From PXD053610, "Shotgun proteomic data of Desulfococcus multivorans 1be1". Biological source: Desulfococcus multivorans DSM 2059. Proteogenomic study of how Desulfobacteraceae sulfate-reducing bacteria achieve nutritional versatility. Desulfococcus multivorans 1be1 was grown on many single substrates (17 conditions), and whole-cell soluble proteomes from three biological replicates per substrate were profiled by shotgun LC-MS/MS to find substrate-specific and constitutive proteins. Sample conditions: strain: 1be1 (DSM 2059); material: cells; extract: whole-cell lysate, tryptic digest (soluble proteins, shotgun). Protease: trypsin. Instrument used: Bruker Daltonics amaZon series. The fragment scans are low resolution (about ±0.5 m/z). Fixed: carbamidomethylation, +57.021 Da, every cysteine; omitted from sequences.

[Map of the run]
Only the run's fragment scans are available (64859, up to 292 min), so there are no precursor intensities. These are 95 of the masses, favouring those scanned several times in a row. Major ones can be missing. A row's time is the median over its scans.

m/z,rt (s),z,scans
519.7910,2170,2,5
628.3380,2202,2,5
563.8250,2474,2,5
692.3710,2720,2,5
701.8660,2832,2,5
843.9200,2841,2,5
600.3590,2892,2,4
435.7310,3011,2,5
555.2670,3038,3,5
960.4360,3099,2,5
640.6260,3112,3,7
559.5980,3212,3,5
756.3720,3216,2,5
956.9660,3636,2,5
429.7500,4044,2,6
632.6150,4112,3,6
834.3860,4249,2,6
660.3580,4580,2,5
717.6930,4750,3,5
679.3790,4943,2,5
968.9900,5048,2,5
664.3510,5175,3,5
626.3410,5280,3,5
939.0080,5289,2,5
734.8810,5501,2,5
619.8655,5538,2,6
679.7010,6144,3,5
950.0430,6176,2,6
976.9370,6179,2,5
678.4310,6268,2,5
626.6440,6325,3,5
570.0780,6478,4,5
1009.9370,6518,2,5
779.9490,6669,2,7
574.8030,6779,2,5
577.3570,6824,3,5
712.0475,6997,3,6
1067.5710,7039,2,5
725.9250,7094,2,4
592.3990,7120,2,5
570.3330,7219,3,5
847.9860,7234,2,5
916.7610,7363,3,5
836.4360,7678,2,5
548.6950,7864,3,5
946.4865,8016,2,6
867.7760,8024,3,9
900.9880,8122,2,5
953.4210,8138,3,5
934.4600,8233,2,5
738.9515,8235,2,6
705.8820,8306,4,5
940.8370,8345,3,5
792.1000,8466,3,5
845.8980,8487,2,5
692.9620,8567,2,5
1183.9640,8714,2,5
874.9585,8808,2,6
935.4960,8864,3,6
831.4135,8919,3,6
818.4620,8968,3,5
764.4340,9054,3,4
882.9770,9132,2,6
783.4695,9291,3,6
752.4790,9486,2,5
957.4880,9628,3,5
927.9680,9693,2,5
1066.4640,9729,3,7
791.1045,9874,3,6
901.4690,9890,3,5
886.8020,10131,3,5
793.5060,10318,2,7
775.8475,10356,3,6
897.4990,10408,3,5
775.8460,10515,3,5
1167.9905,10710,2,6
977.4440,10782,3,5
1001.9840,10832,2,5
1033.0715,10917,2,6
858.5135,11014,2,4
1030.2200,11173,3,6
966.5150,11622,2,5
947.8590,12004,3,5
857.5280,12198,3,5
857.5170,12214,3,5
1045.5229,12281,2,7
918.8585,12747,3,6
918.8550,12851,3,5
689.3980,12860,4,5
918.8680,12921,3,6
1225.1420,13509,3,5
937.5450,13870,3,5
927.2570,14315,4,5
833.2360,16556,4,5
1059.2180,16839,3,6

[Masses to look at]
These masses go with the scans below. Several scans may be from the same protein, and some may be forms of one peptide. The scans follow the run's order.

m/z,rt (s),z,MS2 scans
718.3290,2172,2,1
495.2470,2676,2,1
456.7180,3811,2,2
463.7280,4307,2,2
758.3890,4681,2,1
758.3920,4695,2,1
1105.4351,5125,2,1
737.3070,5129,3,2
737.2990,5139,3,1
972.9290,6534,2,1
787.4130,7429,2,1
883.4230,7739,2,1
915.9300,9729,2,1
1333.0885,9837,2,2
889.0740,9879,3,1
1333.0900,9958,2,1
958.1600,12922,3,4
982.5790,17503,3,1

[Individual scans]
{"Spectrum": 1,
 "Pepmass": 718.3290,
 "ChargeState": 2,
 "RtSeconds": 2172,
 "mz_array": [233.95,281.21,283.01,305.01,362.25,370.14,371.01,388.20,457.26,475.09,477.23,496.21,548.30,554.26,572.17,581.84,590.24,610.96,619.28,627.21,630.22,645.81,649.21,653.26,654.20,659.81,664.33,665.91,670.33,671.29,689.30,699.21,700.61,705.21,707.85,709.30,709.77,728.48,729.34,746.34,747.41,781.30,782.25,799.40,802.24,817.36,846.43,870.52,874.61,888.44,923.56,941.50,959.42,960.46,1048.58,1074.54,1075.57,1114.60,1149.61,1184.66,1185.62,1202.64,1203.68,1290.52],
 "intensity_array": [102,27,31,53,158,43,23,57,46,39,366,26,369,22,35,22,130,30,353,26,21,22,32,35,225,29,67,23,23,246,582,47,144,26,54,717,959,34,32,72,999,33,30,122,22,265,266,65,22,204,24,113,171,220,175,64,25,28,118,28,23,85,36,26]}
Ranking:
1) GASATSDVGAAADGASK	0.99
Peaks accounted for: y4 = 362.25; b5-H2O = 370.14; b5 = 388.20; b6-H2O = 457.26; b6 = 475.09; y5 = 477.23; y6 = 548.30; b7-H2O = 572.17; b7 = 590.24; y14^2 = 610.96; y7 = 619.28; y15^2 = 654.20; b8-H2O = 671.29; b8 = 689.30; prec-H2O^2 = 709.77; b9 = 746.34; y9 = 747.41; b10-H2O = 799.40; b10 = 817.36; y10 = 846.43; b11-H2O = 870.52; b11 = 888.44; b12-H2O = 941.50; b12 = 959.42; y12 = 1048.58; b13 = 1074.54; b13 iso1 = 1075.57; y13 = 1149.61; b15-H2O = 1184.66; b15-H2O iso1 = 1185.62; b15 or y14-H2O = 1202.64; y15-NH3 = 1290.52

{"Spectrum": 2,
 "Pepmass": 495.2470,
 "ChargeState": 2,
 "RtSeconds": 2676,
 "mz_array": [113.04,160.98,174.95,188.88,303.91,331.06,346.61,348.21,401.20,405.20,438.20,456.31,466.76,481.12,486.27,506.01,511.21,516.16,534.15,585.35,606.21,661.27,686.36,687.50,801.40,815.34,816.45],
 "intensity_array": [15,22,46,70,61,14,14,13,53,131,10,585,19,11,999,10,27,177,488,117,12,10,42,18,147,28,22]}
Ranking:
1) GMDTEPALR	0.99
Peaks accounted for: a2 = 160.98; y1 = 174.95; y7^2 = 401.20; b4 = 405.20; y4 = 456.31; prec-H2O^2 = 486.27; b5-H2O = 516.16; b5 = 534.15; y5 = 585.35; y6 = 686.36; y6 iso1 = 687.50; y7 = 801.40; b8 = 815.34

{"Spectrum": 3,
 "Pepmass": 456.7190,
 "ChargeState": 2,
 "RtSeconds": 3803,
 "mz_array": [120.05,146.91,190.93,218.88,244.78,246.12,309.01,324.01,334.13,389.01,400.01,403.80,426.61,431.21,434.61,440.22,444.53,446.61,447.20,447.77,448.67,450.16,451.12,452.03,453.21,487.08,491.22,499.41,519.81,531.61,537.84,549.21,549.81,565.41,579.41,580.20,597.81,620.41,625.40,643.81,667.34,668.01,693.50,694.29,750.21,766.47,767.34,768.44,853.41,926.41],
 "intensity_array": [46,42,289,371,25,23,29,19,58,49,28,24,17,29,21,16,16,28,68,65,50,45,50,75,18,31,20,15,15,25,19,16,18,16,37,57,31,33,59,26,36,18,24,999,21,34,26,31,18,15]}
Ranking:
1) AFDEGFVK	0.70
Peaks accounted for: immonium F = 120.05; y1 = 146.91; a2 = 190.93; b2 = 218.88; y2 = 246.12; b3 = 334.13; prec-H2O^2 = 447.77; y4 = 450.16; y5 = 579.41; b6 = 667.34; y6 = 694.29; b7 = 766.47

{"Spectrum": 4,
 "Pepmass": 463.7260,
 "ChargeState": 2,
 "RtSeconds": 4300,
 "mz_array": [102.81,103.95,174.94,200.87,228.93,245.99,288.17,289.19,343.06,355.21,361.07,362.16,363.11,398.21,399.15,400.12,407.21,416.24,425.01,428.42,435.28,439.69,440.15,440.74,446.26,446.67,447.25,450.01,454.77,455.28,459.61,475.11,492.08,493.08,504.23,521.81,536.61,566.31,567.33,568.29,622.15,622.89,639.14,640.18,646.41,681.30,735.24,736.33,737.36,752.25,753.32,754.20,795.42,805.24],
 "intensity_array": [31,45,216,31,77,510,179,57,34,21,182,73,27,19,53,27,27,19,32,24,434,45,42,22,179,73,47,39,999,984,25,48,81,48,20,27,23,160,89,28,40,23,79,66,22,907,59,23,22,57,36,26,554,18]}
Ranking:
1) MNDMFLR	0.99
Peaks accounted for: y1 = 174.94; b2-NH3 = 228.93; b2 = 245.99; y2 = 288.17; b3-H2O = 343.06; b3 = 361.07; y3 = 435.28; prec-H2O^2 = 454.77; b4-NH3 = 475.11; b4 = 492.08; y4 = 566.31; b5-NH3 = 622.15; b5 = 639.14; y5 = 681.30; b6-NH3 = 735.24; b6-NH3 iso1 = 736.33; b6 = 752.25; y6 = 795.42

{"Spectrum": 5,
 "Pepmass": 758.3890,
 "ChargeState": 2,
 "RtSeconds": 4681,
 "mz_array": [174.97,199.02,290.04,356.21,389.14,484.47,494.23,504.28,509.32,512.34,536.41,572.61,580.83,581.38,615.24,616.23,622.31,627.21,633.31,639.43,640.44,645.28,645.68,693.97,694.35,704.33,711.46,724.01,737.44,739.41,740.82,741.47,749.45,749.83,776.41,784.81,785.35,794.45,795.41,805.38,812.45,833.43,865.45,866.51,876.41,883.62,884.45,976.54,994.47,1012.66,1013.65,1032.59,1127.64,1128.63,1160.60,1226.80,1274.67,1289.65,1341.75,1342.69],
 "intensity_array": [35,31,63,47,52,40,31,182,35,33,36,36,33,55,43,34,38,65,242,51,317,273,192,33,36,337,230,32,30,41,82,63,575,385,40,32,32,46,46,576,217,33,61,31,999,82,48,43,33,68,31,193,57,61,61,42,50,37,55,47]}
Ranking:
1) LLEQGVATAEDVDR	0.99
Peaks accounted for: y2 = 290.04; b3 = 356.21; y3 = 389.14; y4 = 504.28; y11^2 = 580.83; y5-H2O = 615.24; b6-H2O = 622.31; y5 = 633.31; b6 = 640.44; y12^2 = 645.28; b7-NH3 = 694.35; y6 = 704.33; b7 = 711.46; prec-H2O^2 = 749.45; b8-H2O = 794.45; b8-NH3 = 795.41; y7 = 805.38; b8 = 812.45; b9-H2O = 865.45; y8 = 876.41; b9 = 883.62; b9 iso1 = 884.45; b10-H2O = 994.47; b10 = 1012.66; b10 iso1 = 1013.65; y10 = 1032.59; b11 = 1127.64; y11 = 1160.60; b12 = 1226.80; y12 = 1289.65; b13 = 1341.75; b13 iso1 = 1342.69

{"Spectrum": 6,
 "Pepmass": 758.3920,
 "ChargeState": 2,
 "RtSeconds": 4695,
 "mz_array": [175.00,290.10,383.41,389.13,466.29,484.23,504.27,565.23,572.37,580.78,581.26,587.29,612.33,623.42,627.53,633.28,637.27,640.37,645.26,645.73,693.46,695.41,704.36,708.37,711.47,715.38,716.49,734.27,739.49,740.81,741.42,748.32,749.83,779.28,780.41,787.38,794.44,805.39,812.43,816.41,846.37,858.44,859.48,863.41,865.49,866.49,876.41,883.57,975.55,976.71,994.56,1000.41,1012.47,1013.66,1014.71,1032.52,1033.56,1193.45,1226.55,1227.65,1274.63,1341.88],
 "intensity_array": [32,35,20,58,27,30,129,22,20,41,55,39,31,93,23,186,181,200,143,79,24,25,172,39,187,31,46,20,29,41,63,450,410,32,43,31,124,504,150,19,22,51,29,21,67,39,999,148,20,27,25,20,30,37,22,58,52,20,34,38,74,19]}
Same precursor as scan 5 and at about the same time. Shared peaks include that scan's y4, y5, y6, y7, y8, y10, y11^2 and y12^2.
Ranking:
1) LLEQGVATAEDVDR	0.99
Peaks accounted for: y1 = 175.00; y2 = 290.10; y3 = 389.13; b4-H2O = 466.29; b4 = 484.23; y4 = 504.27; y11^2 = 580.78; a6 = 612.33; b6-NH3 = 623.42; y5 = 633.28; b6 = 640.37; y12^2 = 645.26; b7-H2O = 693.46; y6 = 704.36; b7 = 711.47; prec-H2O^2 = 749.83; y7-H2O = 787.38; b8-H2O = 794.44; y7 = 805.39; b8 = 812.43; y8-H2O = 858.44; b9-H2O = 865.49; y8 = 876.41; b9 = 883.57; y9 = 975.55; b10-H2O = 994.56; b10 = 1012.47; y10 = 1032.52; b12 = 1226.55

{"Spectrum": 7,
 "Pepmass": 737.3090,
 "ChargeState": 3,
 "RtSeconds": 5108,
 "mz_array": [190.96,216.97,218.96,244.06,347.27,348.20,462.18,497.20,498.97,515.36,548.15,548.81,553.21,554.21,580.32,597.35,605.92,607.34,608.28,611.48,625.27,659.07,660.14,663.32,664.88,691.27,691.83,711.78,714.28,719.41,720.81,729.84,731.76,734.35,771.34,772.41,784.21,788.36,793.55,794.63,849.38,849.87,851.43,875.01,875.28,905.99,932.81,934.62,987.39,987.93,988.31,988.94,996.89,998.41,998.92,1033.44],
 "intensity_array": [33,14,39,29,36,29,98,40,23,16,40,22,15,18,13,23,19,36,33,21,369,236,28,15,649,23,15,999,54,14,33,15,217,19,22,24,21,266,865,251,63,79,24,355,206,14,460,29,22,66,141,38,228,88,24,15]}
Ranking:
1) AFQDYYPDDVSHCYGCGR	0.99
Peaks accounted for: b3 = 347.27; b4 = 462.18; y9^2 = 548.15; b5-H2O = 607.34; b5 = 625.27; y16^3 = 664.88; y12^2 = 711.78; b6-NH3 = 771.34; y6 = 772.41; b6 = 788.36; y13^2 = 793.55; y14^2 = 875.01; y15^2 = 932.81; y16-H2O^2 = 987.39

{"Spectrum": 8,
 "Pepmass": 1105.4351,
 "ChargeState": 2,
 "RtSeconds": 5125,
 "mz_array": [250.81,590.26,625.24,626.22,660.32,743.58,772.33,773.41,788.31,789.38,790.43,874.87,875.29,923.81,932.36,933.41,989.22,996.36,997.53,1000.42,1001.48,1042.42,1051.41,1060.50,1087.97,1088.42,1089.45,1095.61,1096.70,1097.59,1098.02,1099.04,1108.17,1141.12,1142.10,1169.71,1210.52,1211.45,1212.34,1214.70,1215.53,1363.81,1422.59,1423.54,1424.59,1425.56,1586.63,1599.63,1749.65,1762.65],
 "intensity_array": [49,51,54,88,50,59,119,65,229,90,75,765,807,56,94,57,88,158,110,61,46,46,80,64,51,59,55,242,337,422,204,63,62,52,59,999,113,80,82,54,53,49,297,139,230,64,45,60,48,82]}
The same neutral mass as scan 7, in a different charge state and at about the same time. Recurring here: scan 7's b5, b6, y6, y14^2 and y15^2.
Ranking:
1) AFQDYYPDDVSHCYGCGR	0.90
Peaks accounted for: b5 = 625.24; y6 = 772.33; y6 iso1 = 773.41; b6 = 788.31; b6 iso1 = 789.38; y14^2 = 875.29; y15^2 = 932.36; y8 = 996.36; y8 iso1 = 997.53; b8 = 1000.42; b8 iso1 = 1001.48; y9 = 1095.61; prec-H2O^2 = 1096.70; y10 = 1210.52; y10 iso1 = 1211.45; b10 = 1214.70; y12 = 1422.59; y12 iso1 = 1423.54

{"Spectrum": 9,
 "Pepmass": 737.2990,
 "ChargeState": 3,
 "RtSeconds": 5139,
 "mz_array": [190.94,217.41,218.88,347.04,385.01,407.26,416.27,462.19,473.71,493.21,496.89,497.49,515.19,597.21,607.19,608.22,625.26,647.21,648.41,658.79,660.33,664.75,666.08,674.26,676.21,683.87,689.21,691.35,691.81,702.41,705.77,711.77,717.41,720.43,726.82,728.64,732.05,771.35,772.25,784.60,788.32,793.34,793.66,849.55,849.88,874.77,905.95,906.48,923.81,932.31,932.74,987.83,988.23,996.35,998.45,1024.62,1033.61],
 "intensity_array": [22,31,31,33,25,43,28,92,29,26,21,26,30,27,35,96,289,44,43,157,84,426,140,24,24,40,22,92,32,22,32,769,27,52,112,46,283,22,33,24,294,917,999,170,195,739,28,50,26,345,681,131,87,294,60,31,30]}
Same neutral mass as scan 8, in a different charge state and at about the same time. The peaks in common include that scan's b5, b6, y6, y8 and y15^2.
Ranking:
1) AFQDYYPDDVSHCYGCGR	0.90
Peaks accounted for: b3 = 347.04; b4 = 462.19; b5-NH3 or b10^2 = 608.22; b5 = 625.26; y16-H2O^3 = 658.79; y16^3 = 664.75; y12^2 = 711.77; b6-NH3 = 771.35; y6 = 772.25; b6 = 788.32; y13^2 = 793.66; y14^2 = 874.77; y15^2 = 932.74; y16-NH3^2 or y16-H2O^2 = 987.83; y8 = 996.35

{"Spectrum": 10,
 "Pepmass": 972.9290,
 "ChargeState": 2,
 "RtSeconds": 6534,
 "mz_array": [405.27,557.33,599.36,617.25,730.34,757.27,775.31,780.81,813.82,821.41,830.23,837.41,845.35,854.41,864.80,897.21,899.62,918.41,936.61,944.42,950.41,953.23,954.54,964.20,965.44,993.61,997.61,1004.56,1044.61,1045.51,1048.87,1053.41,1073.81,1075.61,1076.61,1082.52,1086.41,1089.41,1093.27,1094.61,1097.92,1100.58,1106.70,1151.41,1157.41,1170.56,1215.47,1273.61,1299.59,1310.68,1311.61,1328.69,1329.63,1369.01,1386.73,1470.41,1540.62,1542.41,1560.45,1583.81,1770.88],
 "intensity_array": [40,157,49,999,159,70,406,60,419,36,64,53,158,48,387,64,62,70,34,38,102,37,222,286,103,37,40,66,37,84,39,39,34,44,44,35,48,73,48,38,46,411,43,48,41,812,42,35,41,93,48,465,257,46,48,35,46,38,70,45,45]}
Ranking:
1) DVAVCTEPEVDIPDTER	0.99
Peaks accounted for: y3 = 405.27; y5 = 617.25; y6 = 730.34; b7-H2O = 757.27; b7 = 775.31; y13^2 = 780.81; y7 = 845.35; b8-H2O = 854.41; y8 = 944.42; prec-H2O^2 = 964.20; b10-H2O = 1082.52; b10 = 1100.58; y10 = 1170.56; b11 = 1215.47; y11 = 1299.59; b12-H2O = 1310.68; b12-H2O iso1 = 1311.61; b12 = 1328.69; b12 iso1 = 1329.63; b14 = 1540.62; b16 = 1770.88

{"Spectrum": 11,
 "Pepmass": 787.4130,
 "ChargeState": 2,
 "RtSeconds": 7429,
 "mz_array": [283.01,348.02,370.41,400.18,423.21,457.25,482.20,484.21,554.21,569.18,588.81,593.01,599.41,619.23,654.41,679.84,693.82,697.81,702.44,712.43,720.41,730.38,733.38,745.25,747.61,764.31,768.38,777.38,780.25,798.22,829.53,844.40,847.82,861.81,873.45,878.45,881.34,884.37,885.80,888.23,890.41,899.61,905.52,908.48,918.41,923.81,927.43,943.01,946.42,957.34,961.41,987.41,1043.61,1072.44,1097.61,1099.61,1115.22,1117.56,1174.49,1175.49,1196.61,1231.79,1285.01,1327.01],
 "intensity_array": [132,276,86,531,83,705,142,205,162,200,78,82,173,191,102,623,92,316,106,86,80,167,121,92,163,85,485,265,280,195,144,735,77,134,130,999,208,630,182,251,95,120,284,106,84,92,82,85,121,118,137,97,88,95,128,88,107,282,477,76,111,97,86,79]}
Ranking:
1) GMTVLDLGCGIGGPAR	0.98
Peaks accounted for: y4 = 400.18; y5 = 457.25; b5-H2O = 484.21; a7 = 702.44; b7-H2O = 712.43; b7 = 730.38; y9 = 844.40; y10 = 957.34; y11 = 1072.44; b11-H2O = 1099.61; b11 = 1117.56; b12 = 1174.49; b12 iso1 = 1175.49

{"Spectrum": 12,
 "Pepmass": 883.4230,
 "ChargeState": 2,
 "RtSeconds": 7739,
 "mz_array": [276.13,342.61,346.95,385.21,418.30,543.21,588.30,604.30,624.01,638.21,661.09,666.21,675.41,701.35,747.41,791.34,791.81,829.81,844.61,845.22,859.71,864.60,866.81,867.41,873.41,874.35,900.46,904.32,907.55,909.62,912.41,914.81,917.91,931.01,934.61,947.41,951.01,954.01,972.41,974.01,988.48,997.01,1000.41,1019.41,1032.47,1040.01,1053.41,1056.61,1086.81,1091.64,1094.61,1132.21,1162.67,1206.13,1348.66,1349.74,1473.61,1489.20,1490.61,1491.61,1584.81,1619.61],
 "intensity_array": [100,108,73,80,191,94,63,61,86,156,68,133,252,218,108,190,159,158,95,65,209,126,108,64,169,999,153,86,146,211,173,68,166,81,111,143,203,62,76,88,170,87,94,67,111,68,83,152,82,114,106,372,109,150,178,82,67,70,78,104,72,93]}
Ranking:
1) LATQFWDQTAWAAEK	0.99
Peaks accounted for: y2 = 276.13; y4 = 418.30; b5-H2O = 543.21; y5 = 604.30; y6 = 675.41; b6 = 747.41; y13^2 = 791.34; prec-H2O^2 = 874.35; y8 = 904.32; b8-H2O = 972.41; y9 = 1019.41; b9 = 1091.64; b10 = 1162.67; b11 = 1348.66; b11 iso1 = 1349.74; b13-NH3 = 1473.61; b13 = 1490.61; b14 = 1619.61

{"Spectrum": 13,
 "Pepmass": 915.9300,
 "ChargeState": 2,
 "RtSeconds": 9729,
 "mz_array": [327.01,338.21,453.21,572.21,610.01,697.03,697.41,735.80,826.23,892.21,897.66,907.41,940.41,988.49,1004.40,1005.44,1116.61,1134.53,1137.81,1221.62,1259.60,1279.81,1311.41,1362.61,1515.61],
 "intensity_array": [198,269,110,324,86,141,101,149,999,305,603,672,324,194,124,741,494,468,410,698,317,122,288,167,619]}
Ranking:
1) GDVIGMSTMLEPFDYR	0.90
Peaks accounted for: y2 = 338.21; y3 = 453.21; y5 = 697.03; y6 = 826.23; b9 = 892.21; b10 = 1005.44; b11-H2O = 1116.61; b11 = 1134.53

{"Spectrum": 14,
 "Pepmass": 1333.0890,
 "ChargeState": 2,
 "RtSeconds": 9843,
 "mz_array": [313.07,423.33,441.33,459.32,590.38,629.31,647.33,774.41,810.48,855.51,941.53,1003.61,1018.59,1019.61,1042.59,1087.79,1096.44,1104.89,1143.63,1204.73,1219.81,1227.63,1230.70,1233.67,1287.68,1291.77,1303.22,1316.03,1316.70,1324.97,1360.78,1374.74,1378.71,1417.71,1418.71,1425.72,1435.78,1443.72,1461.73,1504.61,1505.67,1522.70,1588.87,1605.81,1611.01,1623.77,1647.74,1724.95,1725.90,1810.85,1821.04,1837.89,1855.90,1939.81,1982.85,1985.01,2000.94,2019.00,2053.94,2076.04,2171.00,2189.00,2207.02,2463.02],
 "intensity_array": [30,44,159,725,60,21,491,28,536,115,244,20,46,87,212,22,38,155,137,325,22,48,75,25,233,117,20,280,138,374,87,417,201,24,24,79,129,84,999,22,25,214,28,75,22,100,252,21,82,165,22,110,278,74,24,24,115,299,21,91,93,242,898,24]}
Ranking:
1) LVEDGVLEYWSSGSTTMYGMPGTGK	0.99
Peaks accounted for: y5-H2O = 441.33; y5 = 459.32; y6 = 590.38; y7-H2O = 629.31; y7 = 647.33; y8 = 810.48; b8 = 855.51; y9 = 941.53; b9 = 1018.59; y10 = 1042.59; y11 = 1143.63; b10 = 1204.73; y12 = 1230.70; y13 = 1287.68; b11 = 1291.77; b12-H2O = 1360.78; y14 = 1374.74; b12 = 1378.71; b13-H2O = 1417.71; b13-H2O iso1 = 1418.71; b13 = 1435.78; y15-H2O = 1443.72; y15 = 1461.73; b14 = 1522.70; b15-H2O = 1605.81; b15 = 1623.77; y16 = 1647.74; b16 = 1724.95; y17 = 1810.85; b17-H2O = 1837.89; b17 = 1855.90; y18 = 1939.81; b18-H2O = 2000.94; b18 = 2019.00; b19 = 2076.04; b20-H2O = 2189.00; b20 = 2207.02

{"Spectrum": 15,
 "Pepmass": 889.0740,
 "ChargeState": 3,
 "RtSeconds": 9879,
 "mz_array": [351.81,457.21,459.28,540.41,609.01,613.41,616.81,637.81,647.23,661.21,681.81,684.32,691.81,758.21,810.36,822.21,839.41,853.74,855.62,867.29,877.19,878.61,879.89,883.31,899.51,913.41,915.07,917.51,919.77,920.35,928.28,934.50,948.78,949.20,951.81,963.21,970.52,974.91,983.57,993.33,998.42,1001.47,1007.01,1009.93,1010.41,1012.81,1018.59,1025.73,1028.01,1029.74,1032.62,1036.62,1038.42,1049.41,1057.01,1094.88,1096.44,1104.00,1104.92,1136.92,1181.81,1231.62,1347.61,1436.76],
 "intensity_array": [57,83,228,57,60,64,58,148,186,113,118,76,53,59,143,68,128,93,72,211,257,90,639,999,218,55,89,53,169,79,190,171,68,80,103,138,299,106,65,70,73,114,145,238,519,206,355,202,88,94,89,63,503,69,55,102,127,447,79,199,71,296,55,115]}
The same neutral mass as scan 14, in a different charge state. Recurring here: that scan's b8, b9, y5, y7 and y8.
Ranking:
1) LVEDGVLEYWSSGSTTMYGMPGTGK	0.90
Peaks accounted for: b4 = 457.21; y5 = 459.28; b6 = 613.41; y7 = 647.23; y8 = 810.36; b8 = 855.62; prec-H2O^3 = 883.31; b17^2 = 928.28; y18^2 = 970.52; b18^2 = 1010.41; b9 = 1018.59; b19-H2O^2 = 1029.74; b19^2 = 1038.42; b20^2 = 1104.00; b23^2 = 1231.62

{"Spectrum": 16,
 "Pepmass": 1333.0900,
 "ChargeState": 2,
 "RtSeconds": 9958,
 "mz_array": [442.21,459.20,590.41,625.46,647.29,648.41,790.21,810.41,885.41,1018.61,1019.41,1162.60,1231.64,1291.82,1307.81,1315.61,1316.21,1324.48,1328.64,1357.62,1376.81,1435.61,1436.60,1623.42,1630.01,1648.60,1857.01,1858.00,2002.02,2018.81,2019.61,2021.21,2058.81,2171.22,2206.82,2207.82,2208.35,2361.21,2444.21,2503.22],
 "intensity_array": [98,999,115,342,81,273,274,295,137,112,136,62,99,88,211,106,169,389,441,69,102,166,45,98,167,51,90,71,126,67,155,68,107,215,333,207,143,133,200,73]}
Same precursor as scan 14, but 2 min later. Recurring here: scan 14's b11, b13, b18, b20, y5, y6, y7 and y8.
Ranking:
1) LVEDGVLEYWSSGSTTMYGMPGTGK	0.90
Peaks accounted for: y5-NH3 = 442.21; y5 = 459.20; y6 = 590.41; y7 = 647.29; y8 = 810.41; b9 = 1018.61; y22^2 = 1162.60; b11 = 1291.82; prec-H2O^2 = 1324.48; y14-NH3 = 1357.62; b13 = 1435.61; b13 iso1 = 1436.60; b18 = 2018.81; b20 = 2206.82; b20 iso1 = 2207.82; b22 = 2361.21; b23-H2O = 2444.21

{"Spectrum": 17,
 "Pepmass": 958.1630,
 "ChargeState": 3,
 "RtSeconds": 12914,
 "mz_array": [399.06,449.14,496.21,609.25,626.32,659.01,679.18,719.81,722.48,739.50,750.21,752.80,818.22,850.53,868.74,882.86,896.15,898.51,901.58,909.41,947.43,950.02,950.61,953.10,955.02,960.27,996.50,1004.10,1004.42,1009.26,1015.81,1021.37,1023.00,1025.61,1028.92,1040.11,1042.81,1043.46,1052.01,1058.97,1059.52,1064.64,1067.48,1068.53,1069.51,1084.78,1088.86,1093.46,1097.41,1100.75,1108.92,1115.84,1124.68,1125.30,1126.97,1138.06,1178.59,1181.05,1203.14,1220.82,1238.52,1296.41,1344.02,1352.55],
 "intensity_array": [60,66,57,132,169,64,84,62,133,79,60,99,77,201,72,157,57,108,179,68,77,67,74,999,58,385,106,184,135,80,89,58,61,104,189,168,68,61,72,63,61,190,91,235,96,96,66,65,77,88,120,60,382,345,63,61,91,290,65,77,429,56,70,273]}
Ranking:
1) AVDLNLLEQLEMFEGLEHGDLEMVK	0.90
Peaks accounted for: b4 = 399.06; b6-NH3 = 609.25; b6 = 626.32; y12^2 = 679.18; b7-NH3 = 722.48; b7 = 739.50; y13^2 = 752.80; b8-H2O = 850.53; y15^2 = 882.86; y23^3 = 901.58; b9 = 996.50; y18^2 = 1067.48; y20^2 = 1181.05; b11 = 1238.52

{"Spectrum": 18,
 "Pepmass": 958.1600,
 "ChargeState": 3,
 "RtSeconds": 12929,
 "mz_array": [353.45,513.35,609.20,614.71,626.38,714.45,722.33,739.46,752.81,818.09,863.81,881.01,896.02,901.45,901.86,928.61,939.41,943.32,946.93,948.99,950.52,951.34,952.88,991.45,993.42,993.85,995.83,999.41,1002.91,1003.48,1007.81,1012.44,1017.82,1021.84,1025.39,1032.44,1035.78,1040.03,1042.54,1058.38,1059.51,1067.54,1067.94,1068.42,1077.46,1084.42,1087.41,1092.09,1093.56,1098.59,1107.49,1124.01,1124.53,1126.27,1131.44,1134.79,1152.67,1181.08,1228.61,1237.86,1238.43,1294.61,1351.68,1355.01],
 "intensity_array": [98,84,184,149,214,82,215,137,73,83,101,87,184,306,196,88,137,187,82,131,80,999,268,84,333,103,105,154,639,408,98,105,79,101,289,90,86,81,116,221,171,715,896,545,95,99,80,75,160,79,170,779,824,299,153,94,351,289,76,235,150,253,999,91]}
Same precursor as scan 17 and at about the same time. Shared peaks include scan 17's b6, b7, y13^2, y18^2, y20^2 and y23^3.
Ranking:
1) AVDLNLLEQLEMFEGLEHGDLEMVK	0.99
Peaks accounted for: b5 = 513.35; b6 = 626.38; b7-NH3 = 722.33; b7 = 739.46; y13^2 = 752.81; y14^2 = 818.09; y23^3 = 901.45; y8 or y24-H2O^3 = 928.61; y16^2 = 939.41; y17^2 = 1002.91; y18^2 = 1067.94; y19^2 = 1124.53; y20^2 = 1181.08; y21-H2O^2 = 1228.61; y21^2 = 1237.86; y22^2 = 1294.61; y23^2 = 1351.68

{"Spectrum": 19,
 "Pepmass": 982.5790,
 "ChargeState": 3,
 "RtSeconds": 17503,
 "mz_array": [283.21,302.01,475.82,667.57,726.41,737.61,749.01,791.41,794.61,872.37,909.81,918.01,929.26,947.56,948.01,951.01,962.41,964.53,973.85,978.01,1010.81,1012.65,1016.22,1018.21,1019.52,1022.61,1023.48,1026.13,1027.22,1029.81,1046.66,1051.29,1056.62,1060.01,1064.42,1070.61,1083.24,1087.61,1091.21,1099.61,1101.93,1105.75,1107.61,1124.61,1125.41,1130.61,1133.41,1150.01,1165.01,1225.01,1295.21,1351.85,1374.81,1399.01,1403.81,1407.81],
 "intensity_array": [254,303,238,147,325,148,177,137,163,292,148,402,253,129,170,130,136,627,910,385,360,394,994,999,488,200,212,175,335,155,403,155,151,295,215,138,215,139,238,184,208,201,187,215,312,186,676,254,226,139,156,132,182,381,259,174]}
Ranking: none found

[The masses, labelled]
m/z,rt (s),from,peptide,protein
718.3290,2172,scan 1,GASATSDVGAAADGASK,Putative selenocysteine protein (S7T7D4)
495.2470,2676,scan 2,GMDTEPALR,Acyl-coenzyme A thioesterase THEM4 (S7U1Q3)
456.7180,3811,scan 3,AFDEGFVK (uncertain),"Phasin (S7U689), if the peptide is right"
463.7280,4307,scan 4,MNDMFLR,Phasin (S7U689)
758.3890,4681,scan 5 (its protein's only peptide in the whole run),LLEQGVATAEDVDR,3-hydroxyacyl-CoA dehydrogenase NAD-binding protein (S7VE51) (rests on one peptide)
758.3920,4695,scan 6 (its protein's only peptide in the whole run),LLEQGVATAEDVDR,3-hydroxyacyl-CoA dehydrogenase NAD-binding protein (S7VE51) (rests on one peptide)
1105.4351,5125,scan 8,AFQDYYPDDVSHCYGCGR,Acyl-coenzyme A thioesterase THEM4 (S7U1Q3)
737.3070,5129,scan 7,AFQDYYPDDVSHCYGCGR,Acyl-coenzyme A thioesterase THEM4 (S7U1Q3)
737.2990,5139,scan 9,AFQDYYPDDVSHCYGCGR,Acyl-coenzyme A thioesterase THEM4 (S7U1Q3)
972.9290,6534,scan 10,DVAVCTEPEVDIPDTER,Putative selenocysteine protein (S7T7D4)
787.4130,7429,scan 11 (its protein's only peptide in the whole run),GMTVLDLGCGIGGPAR,Methyltransferase type 11 (S7V9E4) (rests on one peptide)
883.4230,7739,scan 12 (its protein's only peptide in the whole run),LATQFWDQTAWAAEK,Phasin (S7U6Q2) (rests on one peptide)
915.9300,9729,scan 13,GDVIGMSTMLEPFDYR,"Putative transcriptional regulator, Crp/Fnr family (S7V2L9)"
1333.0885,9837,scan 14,LVEDGVLEYWSSGSTTMYGMPGTGK,Dissimilatory sulfite reductase D (S7V3U6)
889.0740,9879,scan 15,LVEDGVLEYWSSGSTTMYGMPGTGK,Dissimilatory sulfite reductase D (S7V3U6)
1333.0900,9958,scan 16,LVEDGVLEYWSSGSTTMYGMPGTGK,Dissimilatory sulfite reductase D (S7V3U6)
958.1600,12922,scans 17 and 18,AVDLNLLEQLEMFEGLEHGDLEMVK,"Putative transcriptional regulator, Crp/Fnr family (S7V2L9)"
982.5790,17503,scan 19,no label,-

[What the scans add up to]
- Scans 1 and 10: 2 peptides of Putative selenocysteine protein (dsmv_0869, S7T7D4). These scans cover residues 7-40 of its 291 residues.
- Scans 2, 7, 8 and 9: 2 peptides of Acyl-coenzyme A thioesterase THEM4 (dsmv_0026, S7U1Q3). These scans cover residues 5-22 and 84-92 of its 157 residues.
- Scans 13, 17 and 18: 2 peptides of Putative transcriptional regulator, Crp/Fnr family (dsmv_0313, S7V2L9). These scans cover residues 2-26 and 74-89 of its 153 residues.